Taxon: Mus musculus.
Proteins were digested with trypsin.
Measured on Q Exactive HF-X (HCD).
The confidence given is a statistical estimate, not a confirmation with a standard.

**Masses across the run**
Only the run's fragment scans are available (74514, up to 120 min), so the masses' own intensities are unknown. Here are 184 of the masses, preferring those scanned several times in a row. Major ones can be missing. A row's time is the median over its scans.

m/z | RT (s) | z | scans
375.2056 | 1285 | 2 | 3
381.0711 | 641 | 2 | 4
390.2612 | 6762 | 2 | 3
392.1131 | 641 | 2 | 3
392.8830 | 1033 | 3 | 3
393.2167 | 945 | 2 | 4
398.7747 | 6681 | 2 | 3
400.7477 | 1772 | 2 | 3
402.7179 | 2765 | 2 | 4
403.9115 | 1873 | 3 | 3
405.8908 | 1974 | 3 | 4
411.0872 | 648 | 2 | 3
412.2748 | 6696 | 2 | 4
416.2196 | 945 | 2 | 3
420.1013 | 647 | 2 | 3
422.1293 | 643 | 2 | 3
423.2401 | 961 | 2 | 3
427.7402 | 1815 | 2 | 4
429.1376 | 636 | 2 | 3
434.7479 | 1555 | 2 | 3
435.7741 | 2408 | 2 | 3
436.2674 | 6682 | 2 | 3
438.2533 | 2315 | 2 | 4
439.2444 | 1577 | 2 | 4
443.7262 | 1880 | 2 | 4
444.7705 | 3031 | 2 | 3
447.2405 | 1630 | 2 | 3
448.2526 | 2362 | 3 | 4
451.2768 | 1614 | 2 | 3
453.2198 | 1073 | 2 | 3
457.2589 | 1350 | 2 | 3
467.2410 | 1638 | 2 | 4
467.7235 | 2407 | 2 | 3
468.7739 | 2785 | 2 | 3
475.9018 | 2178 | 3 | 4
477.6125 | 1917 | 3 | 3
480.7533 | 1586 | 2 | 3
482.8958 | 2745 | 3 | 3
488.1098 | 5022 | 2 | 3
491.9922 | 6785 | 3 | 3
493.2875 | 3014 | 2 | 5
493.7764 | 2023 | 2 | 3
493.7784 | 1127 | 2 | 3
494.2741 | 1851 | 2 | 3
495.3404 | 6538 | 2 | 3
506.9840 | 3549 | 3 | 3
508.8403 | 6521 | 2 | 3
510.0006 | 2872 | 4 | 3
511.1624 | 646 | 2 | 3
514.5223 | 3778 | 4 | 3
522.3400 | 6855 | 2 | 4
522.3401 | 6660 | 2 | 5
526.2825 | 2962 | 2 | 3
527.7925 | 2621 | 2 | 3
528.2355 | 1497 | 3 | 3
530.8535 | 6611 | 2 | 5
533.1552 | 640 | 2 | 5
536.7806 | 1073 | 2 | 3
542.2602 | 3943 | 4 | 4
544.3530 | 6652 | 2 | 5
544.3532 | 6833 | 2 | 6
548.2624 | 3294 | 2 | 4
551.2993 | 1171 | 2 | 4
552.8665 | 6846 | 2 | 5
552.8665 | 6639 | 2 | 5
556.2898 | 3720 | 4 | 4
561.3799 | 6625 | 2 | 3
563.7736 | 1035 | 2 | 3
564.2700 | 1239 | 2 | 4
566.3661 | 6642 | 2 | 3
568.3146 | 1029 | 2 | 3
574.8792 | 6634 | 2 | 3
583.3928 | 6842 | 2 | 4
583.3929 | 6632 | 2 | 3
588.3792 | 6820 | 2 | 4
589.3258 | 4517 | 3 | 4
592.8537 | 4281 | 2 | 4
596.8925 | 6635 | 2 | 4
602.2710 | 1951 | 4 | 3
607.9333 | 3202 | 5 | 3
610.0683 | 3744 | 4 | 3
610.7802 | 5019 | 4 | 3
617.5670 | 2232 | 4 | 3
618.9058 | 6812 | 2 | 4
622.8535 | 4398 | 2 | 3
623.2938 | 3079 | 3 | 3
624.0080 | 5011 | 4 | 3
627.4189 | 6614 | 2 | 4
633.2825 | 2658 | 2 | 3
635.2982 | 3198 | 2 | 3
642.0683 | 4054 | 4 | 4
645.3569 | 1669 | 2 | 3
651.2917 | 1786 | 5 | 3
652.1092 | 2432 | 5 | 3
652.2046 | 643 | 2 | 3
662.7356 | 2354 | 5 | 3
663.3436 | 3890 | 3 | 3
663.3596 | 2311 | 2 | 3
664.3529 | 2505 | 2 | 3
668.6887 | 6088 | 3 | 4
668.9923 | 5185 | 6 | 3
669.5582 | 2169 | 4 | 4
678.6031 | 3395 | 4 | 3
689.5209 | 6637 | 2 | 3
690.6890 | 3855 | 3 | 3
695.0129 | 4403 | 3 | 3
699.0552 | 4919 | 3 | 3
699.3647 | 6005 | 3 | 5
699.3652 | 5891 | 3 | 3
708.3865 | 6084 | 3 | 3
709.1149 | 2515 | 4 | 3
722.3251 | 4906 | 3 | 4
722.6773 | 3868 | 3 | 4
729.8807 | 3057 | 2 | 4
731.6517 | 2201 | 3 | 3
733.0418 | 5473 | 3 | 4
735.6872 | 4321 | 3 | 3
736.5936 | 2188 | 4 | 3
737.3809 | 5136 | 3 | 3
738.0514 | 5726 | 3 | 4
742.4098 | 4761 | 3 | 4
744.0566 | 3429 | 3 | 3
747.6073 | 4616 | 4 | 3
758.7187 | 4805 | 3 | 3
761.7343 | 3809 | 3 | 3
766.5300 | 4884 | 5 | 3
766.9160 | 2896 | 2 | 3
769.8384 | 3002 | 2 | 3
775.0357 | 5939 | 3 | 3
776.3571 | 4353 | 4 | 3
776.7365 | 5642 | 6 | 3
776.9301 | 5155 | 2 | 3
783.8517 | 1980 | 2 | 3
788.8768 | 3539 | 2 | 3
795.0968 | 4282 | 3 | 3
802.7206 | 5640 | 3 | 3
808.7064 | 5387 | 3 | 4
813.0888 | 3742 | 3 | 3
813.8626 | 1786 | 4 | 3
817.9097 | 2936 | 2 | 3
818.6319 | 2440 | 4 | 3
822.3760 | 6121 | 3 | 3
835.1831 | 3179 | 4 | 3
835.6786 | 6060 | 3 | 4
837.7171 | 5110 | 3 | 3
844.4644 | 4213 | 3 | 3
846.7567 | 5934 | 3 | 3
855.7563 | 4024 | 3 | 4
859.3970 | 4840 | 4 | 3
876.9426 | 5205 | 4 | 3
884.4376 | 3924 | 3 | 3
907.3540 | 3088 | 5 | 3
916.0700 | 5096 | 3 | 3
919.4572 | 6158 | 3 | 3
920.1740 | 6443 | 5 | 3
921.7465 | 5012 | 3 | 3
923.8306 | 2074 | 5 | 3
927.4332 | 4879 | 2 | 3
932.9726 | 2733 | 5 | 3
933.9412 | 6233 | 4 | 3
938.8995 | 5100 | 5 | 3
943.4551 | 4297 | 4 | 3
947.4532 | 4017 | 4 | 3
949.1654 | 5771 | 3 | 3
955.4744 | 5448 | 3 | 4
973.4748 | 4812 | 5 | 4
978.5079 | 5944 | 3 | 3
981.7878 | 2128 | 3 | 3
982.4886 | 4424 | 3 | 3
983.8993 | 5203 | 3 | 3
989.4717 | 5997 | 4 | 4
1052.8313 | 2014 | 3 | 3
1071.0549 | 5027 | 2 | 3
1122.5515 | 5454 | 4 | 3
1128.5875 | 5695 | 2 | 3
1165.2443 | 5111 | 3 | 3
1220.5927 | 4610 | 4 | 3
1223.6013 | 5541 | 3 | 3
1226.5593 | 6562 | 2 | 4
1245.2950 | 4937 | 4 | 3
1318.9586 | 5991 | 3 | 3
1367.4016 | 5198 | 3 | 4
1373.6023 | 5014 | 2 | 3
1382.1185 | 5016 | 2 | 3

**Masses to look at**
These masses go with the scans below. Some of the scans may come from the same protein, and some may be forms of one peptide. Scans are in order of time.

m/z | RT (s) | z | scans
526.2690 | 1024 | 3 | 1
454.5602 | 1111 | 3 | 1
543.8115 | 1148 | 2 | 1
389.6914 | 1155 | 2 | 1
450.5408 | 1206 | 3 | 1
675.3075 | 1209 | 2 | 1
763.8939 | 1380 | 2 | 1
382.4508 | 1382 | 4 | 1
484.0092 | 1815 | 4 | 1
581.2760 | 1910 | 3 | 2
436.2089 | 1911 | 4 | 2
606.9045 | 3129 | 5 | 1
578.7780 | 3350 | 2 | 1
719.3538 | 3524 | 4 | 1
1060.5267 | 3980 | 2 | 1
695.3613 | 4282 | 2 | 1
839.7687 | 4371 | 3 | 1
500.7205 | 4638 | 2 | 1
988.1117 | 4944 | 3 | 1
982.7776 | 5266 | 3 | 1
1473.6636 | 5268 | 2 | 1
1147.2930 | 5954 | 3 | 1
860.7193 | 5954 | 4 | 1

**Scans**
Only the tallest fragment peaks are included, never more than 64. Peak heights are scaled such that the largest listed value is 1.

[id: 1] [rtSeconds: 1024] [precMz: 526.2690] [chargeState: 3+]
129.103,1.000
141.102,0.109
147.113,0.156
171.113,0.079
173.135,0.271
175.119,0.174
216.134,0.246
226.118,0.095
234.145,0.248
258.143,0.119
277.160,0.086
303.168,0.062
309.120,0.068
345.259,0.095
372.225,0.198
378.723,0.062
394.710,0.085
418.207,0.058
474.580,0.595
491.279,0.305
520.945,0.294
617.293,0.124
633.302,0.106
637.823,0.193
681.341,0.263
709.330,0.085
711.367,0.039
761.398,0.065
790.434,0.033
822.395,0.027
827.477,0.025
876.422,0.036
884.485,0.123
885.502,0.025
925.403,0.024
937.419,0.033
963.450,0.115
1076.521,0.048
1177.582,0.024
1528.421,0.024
Interpretation: SKSPTISDKNSQER
Chance of being right: 99%
Other contenders: none found
From: Zinc finger protein 609 (Znf609, Q8BZ47)
Ion assignments: y12^2 (681.341) | b2 (216.134) | y11^2 (637.823) | y1 (175.119) | y8 (963.450) | y5 (633.302) | y6 (761.398) | b3 (303.168) | y9 (1076.521) | y7 (876.422) | y10 (1177.582)

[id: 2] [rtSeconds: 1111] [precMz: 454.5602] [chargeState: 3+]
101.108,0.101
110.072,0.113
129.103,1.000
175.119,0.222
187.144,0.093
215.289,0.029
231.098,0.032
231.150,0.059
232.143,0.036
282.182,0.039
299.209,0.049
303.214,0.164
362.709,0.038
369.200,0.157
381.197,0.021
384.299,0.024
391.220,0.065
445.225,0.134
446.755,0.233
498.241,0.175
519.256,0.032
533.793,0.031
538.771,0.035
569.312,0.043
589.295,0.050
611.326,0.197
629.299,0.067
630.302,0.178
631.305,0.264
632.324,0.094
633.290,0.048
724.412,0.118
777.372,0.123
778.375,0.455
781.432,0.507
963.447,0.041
Relative to scan 1, this peptide measures about 215.13 Da lighter. Recurring here: that scan's y1, y5 and y8.
Interpretation: SPTISDKNSQER
Chance of being right: 90%
Other contenders: none found
From: Zinc finger protein 609 (Znf609, Q8BZ47)
Ion assignments: y1 (175.119) | imm K (101.108) | y11-NH3^2 (629.299) | y10^2 (589.295) | y5 (633.290) | y8 (963.447) | y9^2 (538.771) | y4 (519.256) | y6^2 (381.197)
Likely also present: KGLLEHGR (2+, m/z 455.27): y2 (232.143) | b3 (299.209) | y3 (369.200) | y4 (498.241) | y5 (611.326) | y6 (724.412) | y7 (781.432)

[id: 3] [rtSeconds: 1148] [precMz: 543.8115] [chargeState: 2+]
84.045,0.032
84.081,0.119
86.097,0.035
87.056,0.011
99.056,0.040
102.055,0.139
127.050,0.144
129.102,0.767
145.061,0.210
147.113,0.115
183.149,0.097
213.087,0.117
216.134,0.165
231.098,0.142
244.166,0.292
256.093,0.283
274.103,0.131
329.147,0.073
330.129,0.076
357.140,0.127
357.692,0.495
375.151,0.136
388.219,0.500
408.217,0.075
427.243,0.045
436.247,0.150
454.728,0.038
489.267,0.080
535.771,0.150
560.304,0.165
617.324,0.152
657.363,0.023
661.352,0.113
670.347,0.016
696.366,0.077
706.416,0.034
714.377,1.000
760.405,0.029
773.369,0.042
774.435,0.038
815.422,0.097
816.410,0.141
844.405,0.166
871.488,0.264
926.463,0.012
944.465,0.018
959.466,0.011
Interpretation: SKPLTPSTGAK
Chance of being right: 99%
Other contenders: none found
From: Cyclin-dependent kinase 13 (Cdk13, Q69ZA1)
Ion assignments: y1-H2O (129.102) | y9 (871.488) | b2 (216.134) | y6 (560.304) | y9^2 (436.247) | imm K-NH3 (84.081) | y1 (147.113) | y7 (661.352) | y9-H2O^2 (427.243) | y8 (774.435) | imm L/I (86.097)

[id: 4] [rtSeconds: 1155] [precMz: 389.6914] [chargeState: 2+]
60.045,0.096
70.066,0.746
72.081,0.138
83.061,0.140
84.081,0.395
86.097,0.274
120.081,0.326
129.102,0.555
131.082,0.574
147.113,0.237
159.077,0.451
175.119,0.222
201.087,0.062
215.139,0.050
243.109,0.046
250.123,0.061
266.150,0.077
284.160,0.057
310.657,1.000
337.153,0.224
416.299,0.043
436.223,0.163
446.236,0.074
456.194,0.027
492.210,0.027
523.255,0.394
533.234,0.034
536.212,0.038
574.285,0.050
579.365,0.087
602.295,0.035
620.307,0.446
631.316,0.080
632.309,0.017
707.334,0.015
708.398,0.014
Interpretation: ASPSVSCK
Chance of being right: 99%
Other contenders: none found
From: Zinc finger protein 609 (Znf609, Q8BZ47)
Ion assignments: y6^2 (310.657) | imm P (70.066) | a2 (131.082) | y1-H2O (129.102) | b2 (159.077) | y6 (620.307) | imm K-NH3 (84.081) | y5 (523.255) | y1 (147.113) | y3 (337.153) | y4 (436.223) | imm V (72.081) | imm S (60.045) | int(PSV-H2O) (266.150) | y2 (250.123) | int(PSV) (284.160) | y6-H2O (602.295) | y7 (707.334)

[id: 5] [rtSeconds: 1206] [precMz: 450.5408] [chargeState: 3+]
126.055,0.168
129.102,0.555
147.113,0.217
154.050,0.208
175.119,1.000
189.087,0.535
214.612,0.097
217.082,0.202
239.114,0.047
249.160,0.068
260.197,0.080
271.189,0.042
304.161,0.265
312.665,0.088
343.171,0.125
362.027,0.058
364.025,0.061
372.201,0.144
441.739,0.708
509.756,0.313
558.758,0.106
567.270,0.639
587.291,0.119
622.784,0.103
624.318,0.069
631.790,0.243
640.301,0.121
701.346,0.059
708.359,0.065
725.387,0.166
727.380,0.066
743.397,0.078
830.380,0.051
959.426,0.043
Interpretation: SEDDRWKEER
Chance of being right: 99%
Other contenders: none found
From: Zinc finger protein 609 (Znf609, Q8BZ47)
Ion assignments: y1 (175.119) | y8^2 (567.270) | a2 (189.087) | y7^2 (509.756) | y2 (304.161) | y9^2 (631.790) | b2 (217.082) | y8-NH3^2 (558.758) | y9-H2O^2 (622.784)

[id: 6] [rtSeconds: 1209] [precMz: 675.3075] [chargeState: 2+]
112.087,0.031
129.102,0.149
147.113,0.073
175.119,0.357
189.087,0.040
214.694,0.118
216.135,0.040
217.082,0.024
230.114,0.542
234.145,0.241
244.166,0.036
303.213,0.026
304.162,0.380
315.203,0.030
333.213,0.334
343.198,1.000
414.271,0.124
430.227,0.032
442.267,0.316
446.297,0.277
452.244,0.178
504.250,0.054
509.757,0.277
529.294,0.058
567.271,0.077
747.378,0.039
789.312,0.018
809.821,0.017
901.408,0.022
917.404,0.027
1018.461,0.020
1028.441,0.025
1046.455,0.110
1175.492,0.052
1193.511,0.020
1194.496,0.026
Same neutral mass as scan 5, at another charge and at about the same time. Recurring here: scan 5's b2, y1, y2, y7^2 and y8^2.
Interpretation: SEDDRWKEER
Chance of being right: 99%
Other contenders: none found
From: Zinc finger protein 609 (Znf609, Q8BZ47)
Ion assignments: y2 (304.162) | y1 (175.119) | y7^2 (509.757) | y6^2 (452.244) | b8 (1046.455) | y8^2 (567.271) | b9 (1175.492) | a2 (189.087) | y5 (747.378) | imm R-NH3 (112.087) | b7 (917.404) | b8-H2O (1028.441) | b2 (217.082) | a8 (1018.461) | b6 (789.312)

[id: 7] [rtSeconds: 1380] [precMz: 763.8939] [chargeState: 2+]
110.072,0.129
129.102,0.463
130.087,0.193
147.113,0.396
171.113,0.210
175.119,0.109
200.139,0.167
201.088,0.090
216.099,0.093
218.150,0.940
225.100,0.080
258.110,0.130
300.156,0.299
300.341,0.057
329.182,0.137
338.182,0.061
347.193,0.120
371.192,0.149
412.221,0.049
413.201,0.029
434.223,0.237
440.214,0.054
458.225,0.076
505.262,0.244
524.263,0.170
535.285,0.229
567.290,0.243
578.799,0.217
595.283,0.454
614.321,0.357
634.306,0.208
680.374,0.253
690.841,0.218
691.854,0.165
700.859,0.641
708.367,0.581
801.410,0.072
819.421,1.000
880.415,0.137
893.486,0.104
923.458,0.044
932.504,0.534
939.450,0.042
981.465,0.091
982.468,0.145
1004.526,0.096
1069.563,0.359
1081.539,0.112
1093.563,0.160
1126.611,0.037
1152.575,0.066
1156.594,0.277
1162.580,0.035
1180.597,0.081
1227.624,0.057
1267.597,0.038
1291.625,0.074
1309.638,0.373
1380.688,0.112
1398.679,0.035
Interpretation: LGEASHLGKEASEAK
Chance of being right: 99%
Other contenders: none found
From: Zinc finger protein 609 (Znf609, Q8BZ47)
Ion assignments: y8 (819.421) | y2 (218.150) | b7 (708.367) | y9 (932.504) | y1-H2O (129.102) | b6 (595.283) | y1 (147.113) | b13 (1309.638) | y10 (1069.563) | y12^2 (614.321) | b3 (300.156) | y11 (1156.594) | a7 (680.374) | y5 (505.262) | a6 (567.290) | y4 (434.223) | y10^2 (535.285) | b14^2 (690.841) | y11^2 (578.799) | b2 (171.113) | y6 (634.306) | y1-NH3 (130.087) | y2-H2O (200.139) | b11 (1093.563) | b4 (371.192) | y3-H2O (329.182) | int(GEA) (258.110) | imm H (110.072) | y3 (347.193) | b14 (1380.688) | b9 (893.486) | int(EA) (201.088) | b12 (1180.597) | int(SH) (225.100) | b5 (458.225) | b13-H2O (1291.625) | y8-H2O (801.410) | int(SHL) (338.182) | y12 (1227.624) | b5-H2O (440.214) | b12-H2O (1162.580)

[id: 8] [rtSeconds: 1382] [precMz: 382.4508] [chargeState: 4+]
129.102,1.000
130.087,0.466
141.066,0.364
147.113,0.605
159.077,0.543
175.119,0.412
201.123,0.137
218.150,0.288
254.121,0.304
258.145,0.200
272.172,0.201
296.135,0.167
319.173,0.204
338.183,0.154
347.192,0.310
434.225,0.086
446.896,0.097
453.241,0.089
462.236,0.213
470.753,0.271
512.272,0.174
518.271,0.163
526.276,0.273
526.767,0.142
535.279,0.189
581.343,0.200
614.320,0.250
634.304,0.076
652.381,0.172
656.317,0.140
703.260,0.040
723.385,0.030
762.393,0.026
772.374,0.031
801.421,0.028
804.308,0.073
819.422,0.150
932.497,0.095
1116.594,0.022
The same neutral mass as scan 7, at another charge and at about the same time. Recurring here: scan 7's y2, y3, y4, y6, y8, y9, y10^2 and y12^2.
Interpretation: LGEASHLGKEASEAK
Chance of being right: 99%
Other contenders: none found
From: Zinc finger protein 609 (Znf609, Q8BZ47)
Ion assignments: y1-H2O (129.102) | y1 (147.113) | y1-NH3 (130.087) | y3 (347.192) | y2 (218.150) | y10-H2O^2 (526.276) | y12^2 (614.320) | y10^2 (535.279) | int(ASH) (296.135) | int(SHL) (338.183) | y8 (819.422) | y10-NH3^2 (526.767) | y2-NH3 (201.123) | y9 (932.497) | y4 (434.225) | y6 (634.304) | y7 (762.393)

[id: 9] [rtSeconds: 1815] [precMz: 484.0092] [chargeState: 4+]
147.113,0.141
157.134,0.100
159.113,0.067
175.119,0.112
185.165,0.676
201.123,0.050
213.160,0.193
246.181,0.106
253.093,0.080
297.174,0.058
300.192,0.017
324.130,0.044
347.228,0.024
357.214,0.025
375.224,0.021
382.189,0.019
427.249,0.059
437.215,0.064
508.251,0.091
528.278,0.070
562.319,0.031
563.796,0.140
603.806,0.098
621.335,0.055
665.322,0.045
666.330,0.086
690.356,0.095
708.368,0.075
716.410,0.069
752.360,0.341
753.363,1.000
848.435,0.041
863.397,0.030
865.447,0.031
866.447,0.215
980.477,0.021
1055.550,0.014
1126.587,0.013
Interpretation: ALDHAISVASDHNVKEVK
Chance of being right: 99%
Other contenders: none found
From: PAX3- and PAX7-binding protein 1 (Paxbp1, P58501)
Ion assignments: y1 (147.113) | y10^2 (563.796) | y2 (246.181) | a2 (157.134) | b7-H2O (690.356) | b5 (508.251) | b7 (708.368) | y9^2 (528.278) | b4 (437.215) | y7^2 (427.249) | b6 (621.335) | int(DHA) (324.130) | y3-H2O (357.214) | y3 (375.224) | y9 (1055.550) | y10 (1126.587)
Likely also present: VLSCQSSLK (2+, m/z 482.76): b2 (213.160) | b3 (300.192) | y3 (347.228) | y5 (562.319) | y7 (752.360) | y8 (865.447)

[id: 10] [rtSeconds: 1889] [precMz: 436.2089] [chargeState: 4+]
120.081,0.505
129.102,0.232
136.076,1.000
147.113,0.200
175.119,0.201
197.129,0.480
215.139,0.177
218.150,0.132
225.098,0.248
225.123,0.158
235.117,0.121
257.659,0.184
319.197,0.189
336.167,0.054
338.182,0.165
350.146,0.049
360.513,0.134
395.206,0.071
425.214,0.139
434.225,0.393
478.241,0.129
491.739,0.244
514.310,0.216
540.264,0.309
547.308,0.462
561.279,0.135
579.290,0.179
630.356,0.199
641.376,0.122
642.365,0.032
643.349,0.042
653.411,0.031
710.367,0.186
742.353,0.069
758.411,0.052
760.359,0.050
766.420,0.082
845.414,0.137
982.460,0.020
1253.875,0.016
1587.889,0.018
Interpretation: ELGDFTPHDSEPGKGR
Chance of being right: 90%
Other contenders: none found
From: PAX3- and PAX7-binding protein 1 (Paxbp1, P58501)
Ion assignments: imm F (120.081) | y10^2 (540.264) | y9^2 (491.739) | y5 (514.310) | y1 (175.119) | y5^2 (257.659) | a2 (215.139) | b2-H2O (225.123) | y8 (845.414) | y10^3 (360.513) | int(TPH) (336.167) | b7 (760.359) | int(PHD) (350.146) | y6 (643.349) | y9 (982.460)

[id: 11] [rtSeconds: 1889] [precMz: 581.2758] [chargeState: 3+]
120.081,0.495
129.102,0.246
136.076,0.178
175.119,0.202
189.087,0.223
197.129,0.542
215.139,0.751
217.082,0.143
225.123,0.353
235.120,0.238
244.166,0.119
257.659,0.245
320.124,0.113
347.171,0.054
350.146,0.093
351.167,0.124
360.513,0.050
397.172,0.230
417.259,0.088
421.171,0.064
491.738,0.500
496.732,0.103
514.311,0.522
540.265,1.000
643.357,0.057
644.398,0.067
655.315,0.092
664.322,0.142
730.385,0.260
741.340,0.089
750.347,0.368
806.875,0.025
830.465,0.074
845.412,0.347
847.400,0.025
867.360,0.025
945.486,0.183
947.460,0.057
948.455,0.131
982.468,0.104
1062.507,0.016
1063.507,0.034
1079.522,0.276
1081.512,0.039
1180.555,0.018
Same neutral mass as scan 10, in a different charge state and at about the same time. Shared peaks include that scan's y1, y5, y5^2, y6, y8, y9, y9^2 and y10^2.
Interpretation: ELGDFTPHDSEPGKGR
Chance of being right: 99%
Other contenders: none found
From: PAX3- and PAX7-binding protein 1 (Paxbp1, P58501)
Ion assignments: y10^2 (540.265) | a2 (215.139) | y5 (514.311) | y9^2 (491.738) | imm F (120.081) | y14^2 (750.347) | b2-H2O (225.123) | y8 (845.412) | y10 (1079.522) | y7 (730.385) | y5^2 (257.659) | int(PH) (235.120) | b4-H2O (397.172) | int(SE-CO) (189.087) | y1 (175.119) | int(SE) (217.082) | y12^2 (664.322) | int(GDF) (320.124) | y9 (982.468) | int(PHD) (350.146) | y12-H2O^2 (655.315) | y14-H2O^2 (741.340) | y4 (417.259) | int(GDFT) (421.171) | y6 (643.357)

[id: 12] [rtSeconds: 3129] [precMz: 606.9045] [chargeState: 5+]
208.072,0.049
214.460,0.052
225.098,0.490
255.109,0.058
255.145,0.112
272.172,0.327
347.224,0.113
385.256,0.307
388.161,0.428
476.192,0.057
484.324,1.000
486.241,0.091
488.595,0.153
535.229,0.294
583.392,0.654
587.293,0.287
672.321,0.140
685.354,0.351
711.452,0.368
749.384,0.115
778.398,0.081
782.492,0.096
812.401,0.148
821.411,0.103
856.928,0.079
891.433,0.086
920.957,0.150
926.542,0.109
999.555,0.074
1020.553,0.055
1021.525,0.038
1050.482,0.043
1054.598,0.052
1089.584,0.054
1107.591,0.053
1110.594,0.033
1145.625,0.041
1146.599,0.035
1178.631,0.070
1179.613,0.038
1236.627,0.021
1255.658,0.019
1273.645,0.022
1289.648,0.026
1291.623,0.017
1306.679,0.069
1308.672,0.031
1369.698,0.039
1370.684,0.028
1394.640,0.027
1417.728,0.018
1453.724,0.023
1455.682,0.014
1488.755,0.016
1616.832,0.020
Interpretation: RNSQWVPTLPNSSHHLDAVPCSTTINR
Chance of being right: 60%
Other contenders: something unlisted, 40%
From: SWI/SNF-related matrix-associated actin-dependent regulator of chromatin subfamily B member 1 (Smarcb1, Q9Z0H3), if the peptide is right
Ion assignments: b5 (672.321) | b4 (486.241) | y8 (891.433) | b10 (1179.613) | y12 (1289.648)
Likely also present: SHYFPGSLRQPVQGSAQVVIPR (4+, m/z 606.58): b2 (225.098) | y2 (272.172) | y3 (385.256) | b3 (388.161) | y4 (484.324) | b4 (535.229) | y5 (583.392) | y6 (711.452) | y9 (926.542) | y10 (1054.598) | b12 (1369.698)

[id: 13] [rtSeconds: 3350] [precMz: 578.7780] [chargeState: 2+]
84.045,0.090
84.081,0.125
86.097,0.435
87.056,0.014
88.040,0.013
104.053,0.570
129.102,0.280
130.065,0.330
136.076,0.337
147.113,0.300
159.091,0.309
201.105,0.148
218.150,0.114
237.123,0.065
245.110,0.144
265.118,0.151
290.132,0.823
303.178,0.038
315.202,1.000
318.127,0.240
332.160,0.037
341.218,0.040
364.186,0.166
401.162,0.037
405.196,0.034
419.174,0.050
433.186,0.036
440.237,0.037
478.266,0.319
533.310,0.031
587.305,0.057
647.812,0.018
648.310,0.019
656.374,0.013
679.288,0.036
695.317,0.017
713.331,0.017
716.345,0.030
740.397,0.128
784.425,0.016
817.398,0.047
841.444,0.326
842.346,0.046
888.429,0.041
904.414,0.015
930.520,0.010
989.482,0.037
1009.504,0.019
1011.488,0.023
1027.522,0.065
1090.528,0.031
Interpretation: no confident match

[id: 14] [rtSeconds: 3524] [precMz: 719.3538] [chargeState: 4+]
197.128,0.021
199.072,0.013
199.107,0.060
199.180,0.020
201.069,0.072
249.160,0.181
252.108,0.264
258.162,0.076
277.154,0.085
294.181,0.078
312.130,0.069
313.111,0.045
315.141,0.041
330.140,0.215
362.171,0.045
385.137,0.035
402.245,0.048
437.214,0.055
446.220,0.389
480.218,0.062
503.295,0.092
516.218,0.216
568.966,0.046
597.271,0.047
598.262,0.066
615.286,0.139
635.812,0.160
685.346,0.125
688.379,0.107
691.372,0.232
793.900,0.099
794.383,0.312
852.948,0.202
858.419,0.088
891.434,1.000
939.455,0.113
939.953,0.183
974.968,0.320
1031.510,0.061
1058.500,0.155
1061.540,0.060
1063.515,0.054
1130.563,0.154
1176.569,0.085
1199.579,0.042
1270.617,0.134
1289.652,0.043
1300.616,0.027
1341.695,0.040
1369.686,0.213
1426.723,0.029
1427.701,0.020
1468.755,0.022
Interpretation: NSQWVPTLPNSSHHLDAVPCSTTINR
Chance of being right: 99%
Other contenders: none found
From: SWI/SNF-related matrix-associated actin-dependent regulator of chromatin subfamily B member 1 (Smarcb1, Q9Z0H3)
Ion assignments: y8 (891.434) | y8^2 (446.220) | y18^2 (974.968) | y7 (794.383) | y6 (691.372) | b4 (516.218) | b3 (330.140) | y21^2 (1130.563) | b5 (615.286) | y4 (503.295) | y11 (1176.569) | int(PC) (201.069) | b3-H2O (312.130) | b5-NH3 (598.262) | y19^2 (1031.510) | int(PT) (199.107) | y10 (1061.540) | y8-H2O^2 (437.214) | y3 (402.245) | b5-H2O (597.271) | b3-NH3 (313.111) | y12 (1289.652) | int(VP) (197.128)

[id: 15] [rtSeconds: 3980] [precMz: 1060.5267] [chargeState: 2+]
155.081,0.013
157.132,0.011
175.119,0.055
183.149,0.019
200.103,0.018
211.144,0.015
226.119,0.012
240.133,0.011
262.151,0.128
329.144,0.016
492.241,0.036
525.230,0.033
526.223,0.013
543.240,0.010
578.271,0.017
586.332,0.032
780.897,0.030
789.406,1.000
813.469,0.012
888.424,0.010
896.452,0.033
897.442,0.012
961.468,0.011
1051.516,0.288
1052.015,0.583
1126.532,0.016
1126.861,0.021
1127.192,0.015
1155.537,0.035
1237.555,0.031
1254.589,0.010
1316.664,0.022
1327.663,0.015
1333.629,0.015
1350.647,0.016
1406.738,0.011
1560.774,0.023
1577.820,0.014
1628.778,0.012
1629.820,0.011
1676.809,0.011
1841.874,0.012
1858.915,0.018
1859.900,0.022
Interpretation: QAEVDPILWYRQETESR
Chance of being right: 90%
Other contenders: none found
From: Zinc finger protein 609 (Znf609, Q8BZ47)
Ion assignments: y12^2 (789.406) | parent-NH3^2 (1052.015) | parent-H2O^2 (1051.516) | y2 (262.151) | y1 (175.119) | y4 (492.241) | b5-H2O (525.230) | y14^2 (896.452) | y9-NH3 (1237.555) | y12-NH3^2 (780.897) | y12-NH3 (1560.774) | int(PI-CO) (183.149) | b2 (200.103) | b15 (1858.915) | b3 (329.144) | y10-NH3 (1350.647) | int(PI) (211.144) | y12 (1577.820) | b15-NH3 (1841.874) | y9 (1254.589) | y7-NH3 (888.424) | b5 (543.240)

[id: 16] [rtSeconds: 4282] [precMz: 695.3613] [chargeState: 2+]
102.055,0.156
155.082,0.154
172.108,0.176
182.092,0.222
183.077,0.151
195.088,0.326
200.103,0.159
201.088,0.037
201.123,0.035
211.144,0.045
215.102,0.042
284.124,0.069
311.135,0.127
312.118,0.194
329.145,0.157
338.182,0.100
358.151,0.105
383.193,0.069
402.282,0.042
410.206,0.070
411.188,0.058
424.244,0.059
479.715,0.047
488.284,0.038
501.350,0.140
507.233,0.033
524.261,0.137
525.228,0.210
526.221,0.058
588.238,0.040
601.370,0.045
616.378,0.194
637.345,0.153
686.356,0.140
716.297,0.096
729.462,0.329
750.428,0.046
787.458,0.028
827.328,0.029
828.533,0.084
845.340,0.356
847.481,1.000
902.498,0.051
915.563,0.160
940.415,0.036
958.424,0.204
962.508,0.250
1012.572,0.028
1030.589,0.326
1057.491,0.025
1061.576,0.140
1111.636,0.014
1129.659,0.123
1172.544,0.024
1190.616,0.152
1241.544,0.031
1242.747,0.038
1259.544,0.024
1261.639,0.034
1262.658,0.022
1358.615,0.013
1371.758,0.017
Against scan 15, the neutral mass is about 730.33 Da lighter. The peaks in common include that scan's b2 and b3. Shifted by that mass, divided by the ion's charge: scan 15's y9 to 524.261 (y3 here), y12 to 847.481 (y6 here), y12^2 to 424.244 (y6^2 here).
Interpretation: QAEVDPILWYR
Chance of being right: 99%
Other contenders: none found
From: Zinc finger protein 609 (Znf609, Q8BZ47)
Ion assignments: y6 (847.481) | y7 (962.508) | b2-H2O (182.092) | b5-H2O (525.228) | b3-NH3 (312.118) | a2 (172.108) | b2 (200.103) | b3 (329.145) | imm E (102.055) | y4 (637.345) | y9 (1190.616) | b2-NH3 (183.077) | parent-H2O^2 (686.356) | y8 (1061.576) | y3 (524.261) | b3-H2O (311.135) | y2 (338.182) | b4-H2O (410.206) | y6^2 (424.244) | b4-NH3 (411.188) | y5 (750.428) | int(PI) (211.144) | int(VD) (215.102) | int(AE) (201.088) | y3-NH3 (507.233)

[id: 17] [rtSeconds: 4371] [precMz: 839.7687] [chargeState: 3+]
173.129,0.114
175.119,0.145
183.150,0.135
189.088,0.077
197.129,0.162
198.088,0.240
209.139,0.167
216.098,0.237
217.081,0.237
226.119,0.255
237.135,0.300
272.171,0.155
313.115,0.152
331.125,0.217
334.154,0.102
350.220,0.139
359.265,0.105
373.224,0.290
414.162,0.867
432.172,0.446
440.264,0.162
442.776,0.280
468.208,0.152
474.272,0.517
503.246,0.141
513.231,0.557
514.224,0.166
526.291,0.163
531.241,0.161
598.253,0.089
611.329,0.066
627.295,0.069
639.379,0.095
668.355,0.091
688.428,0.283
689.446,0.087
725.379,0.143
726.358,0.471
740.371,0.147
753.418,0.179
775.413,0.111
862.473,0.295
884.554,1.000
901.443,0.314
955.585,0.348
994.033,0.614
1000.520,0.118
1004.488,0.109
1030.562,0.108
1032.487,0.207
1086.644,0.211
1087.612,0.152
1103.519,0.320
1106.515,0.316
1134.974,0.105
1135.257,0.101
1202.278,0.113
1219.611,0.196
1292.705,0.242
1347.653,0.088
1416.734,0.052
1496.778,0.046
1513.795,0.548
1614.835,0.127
Interpretation: TDNTVPFKTPSNEMAPVTIDLVK
Chance of being right: 99%
Other contenders: none found
From: PAX3- and PAX7-binding protein 1 (Paxbp1, P58501)
Ion assignments: y8 (884.554) | b4-H2O (414.162) | y18^2 (994.033) | b5-H2O (513.231) | y14 (1513.795) | int(PFKT) (474.272) | b4 (432.172) | y9 (955.585) | int(PFK) (373.224) | y6 (688.428) | y8^2 (442.776) | int(NT-H2O) (198.088) | int(NT) (216.098) | b2 (217.081) | b3 (331.125) | b5-NH3 (514.224) | int(PVTID) (526.291) | int(VP) (197.129) | b5 (531.241) | b3-H2O (313.115) | a5 (503.246) | y15 (1614.835) | y3 (359.265) | a2 (189.088) | y13 (1416.734) | y14-NH3 (1496.778)

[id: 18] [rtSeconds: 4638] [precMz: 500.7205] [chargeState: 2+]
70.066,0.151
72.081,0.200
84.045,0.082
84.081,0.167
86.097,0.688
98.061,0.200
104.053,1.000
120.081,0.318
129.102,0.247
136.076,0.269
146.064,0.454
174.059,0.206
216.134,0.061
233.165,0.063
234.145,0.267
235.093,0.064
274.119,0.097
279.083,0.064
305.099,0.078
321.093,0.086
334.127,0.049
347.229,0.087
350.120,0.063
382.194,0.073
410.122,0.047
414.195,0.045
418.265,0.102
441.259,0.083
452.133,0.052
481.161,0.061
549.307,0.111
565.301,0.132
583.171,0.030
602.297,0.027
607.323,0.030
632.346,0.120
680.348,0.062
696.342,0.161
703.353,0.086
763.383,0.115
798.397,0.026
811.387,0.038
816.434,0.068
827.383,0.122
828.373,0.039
Interpretation: (ac)-MMM(ox)MALSK
Chance of being right: 65%
Other contenders: (ac)-MM(ox)MMALSK, 25%; (ac)-MMMM(ox)ALSK, 5%
From: SWI/SNF-related matrix-associated actin-dependent regulator of chromatin subfamily B member 1 (Smarcb1, Q9Z0H3)
Ion assignments for the first candidate: imm M (104.053) | imm L/I (86.097) | a1 (146.064) | y2 (234.145) | y1-H2O (129.102) | b1 (174.059) | imm K-NH3 (84.081) | y6 (696.342) | y7 (827.383) | y6-CH4SO (632.346) | y7-CH4SO (763.383) | y5 (549.307) | y4 (418.265) | y3 (347.229) | b2 (305.099) | y7-CH4SO^2 (382.194) | int(MM(ox)) (279.083) | int(M(ox)MA) (350.120) | int(MM(ox)MA) (481.161) | y2-H2O (216.134) | b3 (452.133) | int(MM(ox)M) (410.122) | y7^2 (414.195) | b4 (583.171)

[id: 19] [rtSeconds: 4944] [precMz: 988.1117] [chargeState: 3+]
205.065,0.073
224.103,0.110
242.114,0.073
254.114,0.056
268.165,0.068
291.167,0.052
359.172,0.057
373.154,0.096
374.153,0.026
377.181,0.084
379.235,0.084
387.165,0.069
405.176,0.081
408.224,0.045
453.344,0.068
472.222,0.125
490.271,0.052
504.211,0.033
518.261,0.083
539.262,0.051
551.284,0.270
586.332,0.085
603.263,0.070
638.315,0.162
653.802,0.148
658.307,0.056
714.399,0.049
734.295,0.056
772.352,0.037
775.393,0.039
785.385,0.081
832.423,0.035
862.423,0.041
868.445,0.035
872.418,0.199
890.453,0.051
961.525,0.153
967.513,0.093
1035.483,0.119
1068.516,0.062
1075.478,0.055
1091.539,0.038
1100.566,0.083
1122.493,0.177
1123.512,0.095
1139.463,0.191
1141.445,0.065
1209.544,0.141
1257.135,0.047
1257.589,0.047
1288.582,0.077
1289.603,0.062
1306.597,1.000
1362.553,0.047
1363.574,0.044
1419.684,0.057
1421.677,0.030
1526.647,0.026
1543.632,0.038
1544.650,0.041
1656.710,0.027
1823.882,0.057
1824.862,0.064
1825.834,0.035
Interpretation: GM(ox)PAVMMQNYPGSYLPSSYSFSPYGSK
Chance of being right: 99%
Other contenders: none found
From: Zinc finger protein 609 (Znf609, Q8BZ47)
Ion assignments: y12 (1306.597) | y5 (551.284) | y8 (872.418) | b10 (1139.463) | y6 (638.315) | y12^2 (653.802) | y11 (1209.544) | b5 (472.222) | y9 (1035.483) | int(PGS-H2O) (224.103) | b4 (373.154) | int(PGSYL) (518.261) | y7 (785.385) | int(YPGS) (405.176) | y12-H2O (1288.582) | b2 (205.065) | int(PGS) (242.114) | b6 (603.263) | int(PAV) (268.165) | y13 (1419.684) | int(PAVMMQ) (658.307) | b7 (734.295) | b10-CH4SO (1075.478) | y3 (291.167) | b6-CH4SO (539.262) | b13-H2O (1362.553) | b5-CH4SO (408.224) | b14 (1543.632) | b15 (1656.710) | int(MQN) (374.153)

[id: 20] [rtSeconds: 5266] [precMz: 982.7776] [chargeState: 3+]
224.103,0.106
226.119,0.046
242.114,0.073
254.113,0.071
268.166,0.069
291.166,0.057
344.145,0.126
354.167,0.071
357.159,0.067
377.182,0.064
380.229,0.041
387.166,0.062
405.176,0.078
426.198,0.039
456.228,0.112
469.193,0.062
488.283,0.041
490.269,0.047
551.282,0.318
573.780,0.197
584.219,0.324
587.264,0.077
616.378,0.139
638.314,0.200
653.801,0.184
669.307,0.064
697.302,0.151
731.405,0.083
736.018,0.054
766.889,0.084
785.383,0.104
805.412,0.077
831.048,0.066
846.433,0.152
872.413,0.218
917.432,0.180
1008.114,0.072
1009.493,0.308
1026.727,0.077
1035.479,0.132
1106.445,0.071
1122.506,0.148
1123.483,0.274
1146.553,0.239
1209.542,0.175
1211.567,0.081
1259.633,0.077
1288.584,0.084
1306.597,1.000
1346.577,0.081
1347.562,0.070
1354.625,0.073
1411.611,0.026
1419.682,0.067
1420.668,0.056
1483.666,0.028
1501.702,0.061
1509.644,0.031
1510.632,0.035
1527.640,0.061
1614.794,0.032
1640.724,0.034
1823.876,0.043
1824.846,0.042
Against scan 19, this peptide measures about 16.00 Da lighter. Recurring here: scan 19's y6, y7, y8, y9, y11, y12, y12^2 and y13. Moved by the same mass: that scan's b4 to 357.159, b5 to 456.228, b6 to 587.264, b10 to 1123.483, b14 to 1527.640.
Interpretation: GMPAVMMQNYPGSYLPSSYSFSPYGSK
Chance of being right: 99%
Other contenders: none found
From: Zinc finger protein 609 (Znf609, Q8BZ47)
Ion assignments: y12 (1306.597) | y5 (551.282) | b10 (1123.483) | y8 (872.413) | y6 (638.314) | y12^2 (653.801) | y11 (1209.542) | y10 (1122.506) | y9 (1035.479) | b5 (456.228) | int(PGS-H2O) (224.103) | y7 (785.383) | y12-H2O (1288.584) | b13-H2O (1346.577) | int(YPGS) (405.176) | b6 (587.264) | int(PGS) (242.114) | b10-NH3 (1106.445) | b13-NH3 (1347.562) | int(PAV) (268.166) | b4 (357.159) | y13 (1419.682) | b14 (1527.640) | y3 (291.166) | b15 (1640.724) | b14-H2O (1509.644)

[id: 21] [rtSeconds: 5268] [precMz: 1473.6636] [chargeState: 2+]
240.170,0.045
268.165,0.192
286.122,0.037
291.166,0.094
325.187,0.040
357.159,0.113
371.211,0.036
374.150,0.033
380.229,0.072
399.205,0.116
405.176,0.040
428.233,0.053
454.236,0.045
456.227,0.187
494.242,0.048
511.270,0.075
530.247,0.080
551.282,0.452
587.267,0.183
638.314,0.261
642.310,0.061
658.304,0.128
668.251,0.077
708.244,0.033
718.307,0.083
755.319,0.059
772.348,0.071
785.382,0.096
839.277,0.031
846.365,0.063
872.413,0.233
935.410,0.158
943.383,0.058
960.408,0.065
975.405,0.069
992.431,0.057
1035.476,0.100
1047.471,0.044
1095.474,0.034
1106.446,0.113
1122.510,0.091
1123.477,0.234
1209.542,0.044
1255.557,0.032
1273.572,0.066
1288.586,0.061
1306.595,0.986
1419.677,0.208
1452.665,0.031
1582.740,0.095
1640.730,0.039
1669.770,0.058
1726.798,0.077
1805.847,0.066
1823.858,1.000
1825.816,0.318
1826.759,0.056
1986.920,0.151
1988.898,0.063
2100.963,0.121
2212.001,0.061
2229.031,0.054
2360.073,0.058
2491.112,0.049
Same neutral mass as scan 20, at another charge and at about the same time. The peaks in common include scan 20's y6, y7, y8, y9, y10, y11, y12 and y13.
Interpretation: GMPAVMMQNYPGSYLPSSYSFSPYGSK
Chance of being right: 99%
Other contenders: none found
From: Zinc finger protein 609 (Znf609, Q8BZ47)
Ion assignments: y17 (1823.858) | y12 (1306.595) | y5 (551.282) | y6 (638.314) | b10 (1123.477) | y8 (872.413) | y13 (1419.677) | int(PAV) (268.165) | b5 (456.227) | b6 (587.267) | y18 (1986.920) | int(PAVMMQ) (658.304) | y19 (2100.963) | int(MPAV) (399.205) | b10-NH3 (1106.446) | b4 (357.159) | y9 (1035.476) | y7 (785.382) | y14 (1582.740) | y3 (291.166) | y10 (1122.510) | b7 (718.307) | int(PAVMM) (530.247) | y16 (1726.798) | y17-H2O (1805.847) | b9 (960.408) | b8 (846.365) | y12-H2O (1288.586) | y20-NH3 (2212.001) | y15 (1669.770) | b9-NH3 (943.383) | a5 (428.233) | y22 (2491.112) | y11 (1209.542) | int(YPGS) (405.176) | b15 (1640.730) | b3 (286.122) | a10 (1095.474) | int(MQN) (374.150)

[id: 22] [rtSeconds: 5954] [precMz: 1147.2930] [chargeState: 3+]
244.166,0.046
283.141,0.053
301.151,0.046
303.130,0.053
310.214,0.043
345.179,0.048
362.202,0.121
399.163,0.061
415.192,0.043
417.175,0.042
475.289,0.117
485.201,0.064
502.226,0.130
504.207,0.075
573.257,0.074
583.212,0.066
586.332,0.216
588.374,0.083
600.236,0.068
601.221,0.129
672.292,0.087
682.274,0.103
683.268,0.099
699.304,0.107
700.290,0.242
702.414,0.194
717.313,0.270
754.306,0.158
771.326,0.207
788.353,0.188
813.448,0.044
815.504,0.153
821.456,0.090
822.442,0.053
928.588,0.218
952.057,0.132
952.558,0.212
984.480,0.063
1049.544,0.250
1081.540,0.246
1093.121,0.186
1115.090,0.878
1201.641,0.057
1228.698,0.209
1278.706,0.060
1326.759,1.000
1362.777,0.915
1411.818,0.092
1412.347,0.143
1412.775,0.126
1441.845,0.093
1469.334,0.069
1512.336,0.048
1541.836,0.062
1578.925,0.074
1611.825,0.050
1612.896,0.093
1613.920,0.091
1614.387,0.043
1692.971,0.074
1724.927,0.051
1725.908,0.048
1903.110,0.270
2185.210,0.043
Interpretation: SQSNSNVAPVITGPGQPLNHSELAILLNLLQSK
Chance of being right: 99%
Other contenders: none found
From: Cyclin-dependent kinase 13 (Cdk13, Q69ZA1)
Ion assignments: y25^2 (1326.759) | b7 (717.313) | y17 (1903.110) | b7-NH3 (700.290) | y8 (928.588) | y17^2 13C (952.558) | y23^2 (1228.698) | b8-NH3 (771.326) | y6 (702.414) | b8 (788.353) | y20^2 (1093.121) | y7 (815.504) | y17^2 (952.057) | b6-NH3 (601.221) | y3 (362.202) | y4 (475.289) | b7-H2O (699.304) | y13 (1441.845) | y31^2 (1612.896) | y27^2 (1411.818) | y5 (588.374) | b5 (504.207) | y14 (1578.925) | y15 (1692.971) | b6-H2O (600.236) | b10 (984.480) | b4-H2O (399.163) | int(PGQ) (283.141) | b3 (303.130) | y29^2 (1512.336) | y3-NH3 (345.179) | int(SNV) (301.151) | y20 (2185.210) | int(PVI) (310.214) | int(NSNV) (415.192) | b4 (417.175)

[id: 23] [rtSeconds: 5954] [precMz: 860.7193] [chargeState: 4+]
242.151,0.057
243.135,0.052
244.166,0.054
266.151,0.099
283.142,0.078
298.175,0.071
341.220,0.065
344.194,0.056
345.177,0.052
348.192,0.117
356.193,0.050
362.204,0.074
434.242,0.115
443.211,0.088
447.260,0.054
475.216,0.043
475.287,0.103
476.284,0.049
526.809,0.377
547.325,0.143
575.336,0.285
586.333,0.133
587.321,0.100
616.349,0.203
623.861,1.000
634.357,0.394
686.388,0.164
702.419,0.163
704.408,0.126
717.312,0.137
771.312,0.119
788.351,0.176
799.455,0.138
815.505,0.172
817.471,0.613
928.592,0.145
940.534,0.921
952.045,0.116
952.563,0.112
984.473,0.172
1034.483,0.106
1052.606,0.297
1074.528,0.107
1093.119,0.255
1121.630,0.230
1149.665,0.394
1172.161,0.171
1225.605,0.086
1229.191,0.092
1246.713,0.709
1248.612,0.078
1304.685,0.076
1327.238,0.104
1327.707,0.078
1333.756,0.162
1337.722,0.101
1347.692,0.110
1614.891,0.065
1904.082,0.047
The same neutral mass as scan 22, at another charge and at about the same time. The peaks in common include that scan's b10, y3, y4, y6, y7, y8, y17^2 and y20^2.
Interpretation: SQSNSNVAPVITGPGQPLNHSELAILLNLLQSK
Chance of being right: 90%
Other contenders: none found
From: Cyclin-dependent kinase 13 (Cdk13, Q69ZA1)
Ion assignments: y20^2 (1093.119) | y21^2 (1121.630) | b8 (788.351) | b10 (984.473) | y7 (815.505) | y22^2 (1172.161) | y6 (702.419) | y8 (928.592) | b7 (717.312) | b8-NH3 (771.312) | y17^2 (952.045) | y4 (475.287) | int(PGQ) (283.142) | b26-NH3^2 (1304.685) | y3 (362.204) | int(LLN) (341.220) | y3-H2O (344.194) | y3-NH3 (345.177)

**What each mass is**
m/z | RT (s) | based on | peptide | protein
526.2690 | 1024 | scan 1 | SKSPTISDKNSQER | Znf609
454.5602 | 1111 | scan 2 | SPTISDKNSQER | Znf609
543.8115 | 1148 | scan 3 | SKPLTPSTGAK | Cdk13
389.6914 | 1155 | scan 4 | ASPSVSCK | Znf609
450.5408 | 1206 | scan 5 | SEDDRWKEER | Znf609
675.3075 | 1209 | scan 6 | SEDDRWKEER | Znf609
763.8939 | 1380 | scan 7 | LGEASHLGKEASEAK | Znf609
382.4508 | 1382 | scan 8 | LGEASHLGKEASEAK | Znf609
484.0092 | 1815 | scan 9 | ALDHAISVASDHNVKEVK | Paxbp1
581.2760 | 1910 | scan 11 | ELGDFTPHDSEPGKGR | Paxbp1
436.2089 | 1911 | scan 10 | ELGDFTPHDSEPGKGR | Paxbp1
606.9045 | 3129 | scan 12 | RNSQWVPTLPNSSHHLDAVPCSTTINR (uncertain) | Smarcb1, if the peptide is right
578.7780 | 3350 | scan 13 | unknown | -
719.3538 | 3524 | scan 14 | NSQWVPTLPNSSHHLDAVPCSTTINR | Smarcb1
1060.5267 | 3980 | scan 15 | QAEVDPILWYRQETESR | Znf609
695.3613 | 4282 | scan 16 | QAEVDPILWYR | Znf609
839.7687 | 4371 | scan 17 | TDNTVPFKTPSNEMAPVTIDLVK | Paxbp1
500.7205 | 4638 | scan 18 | (ac)-MMM(ox)MALSK (site uncertain) | Smarcb1
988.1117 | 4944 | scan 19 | GM(ox)PAVMMQNYPGSYLPSSYSFSPYGSK | Znf609
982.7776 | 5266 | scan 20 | GMPAVMMQNYPGSYLPSSYSFSPYGSK | Znf609
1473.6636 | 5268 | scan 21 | GMPAVMMQNYPGSYLPSSYSFSPYGSK | Znf609
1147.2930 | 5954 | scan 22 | SQSNSNVAPVITGPGQPLNHSELAILLNLLQSK | Cdk13
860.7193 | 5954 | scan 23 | SQSNSNVAPVITGPGQPLNHSELAILLNLLQSK | Cdk13

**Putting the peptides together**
- Scans 1, 2, 4, 5, 6, 7, 8, 15, 16, 19, 20 and 21: 8 peptides of Zinc finger protein 609 (Znf609, Q8BZ47). These scans cover residues 1103-1117, 1125-1141, 1156-1165, 1248-1274, 1286-1293 and 1313-1326 of its 1413 residues.
- Scans 3, 22 and 23: 2 peptides of Cyclin-dependent kinase 13 (Cdk13, Q69ZA1). These scans cover residues 584-594 and 1070-1102 of its 1511 residues.
- Scans 9, 10, 11 and 17: 3 peptides of PAX3- and PAX7-binding protein 1 (Paxbp1, P58501). These scans cover residues 239-254, 372-394 and 896-913 of its 919 residues.
- Scans 14 and 18: 2 peptides of SWI/SNF-related matrix-associated actin-dependent regulator of chromatin subfamily B member 1 (Smarcb1, Q9Z0H3). These scans cover residues 1-8 and 128-153 of its 385 residues. Scan 12 may belong here too.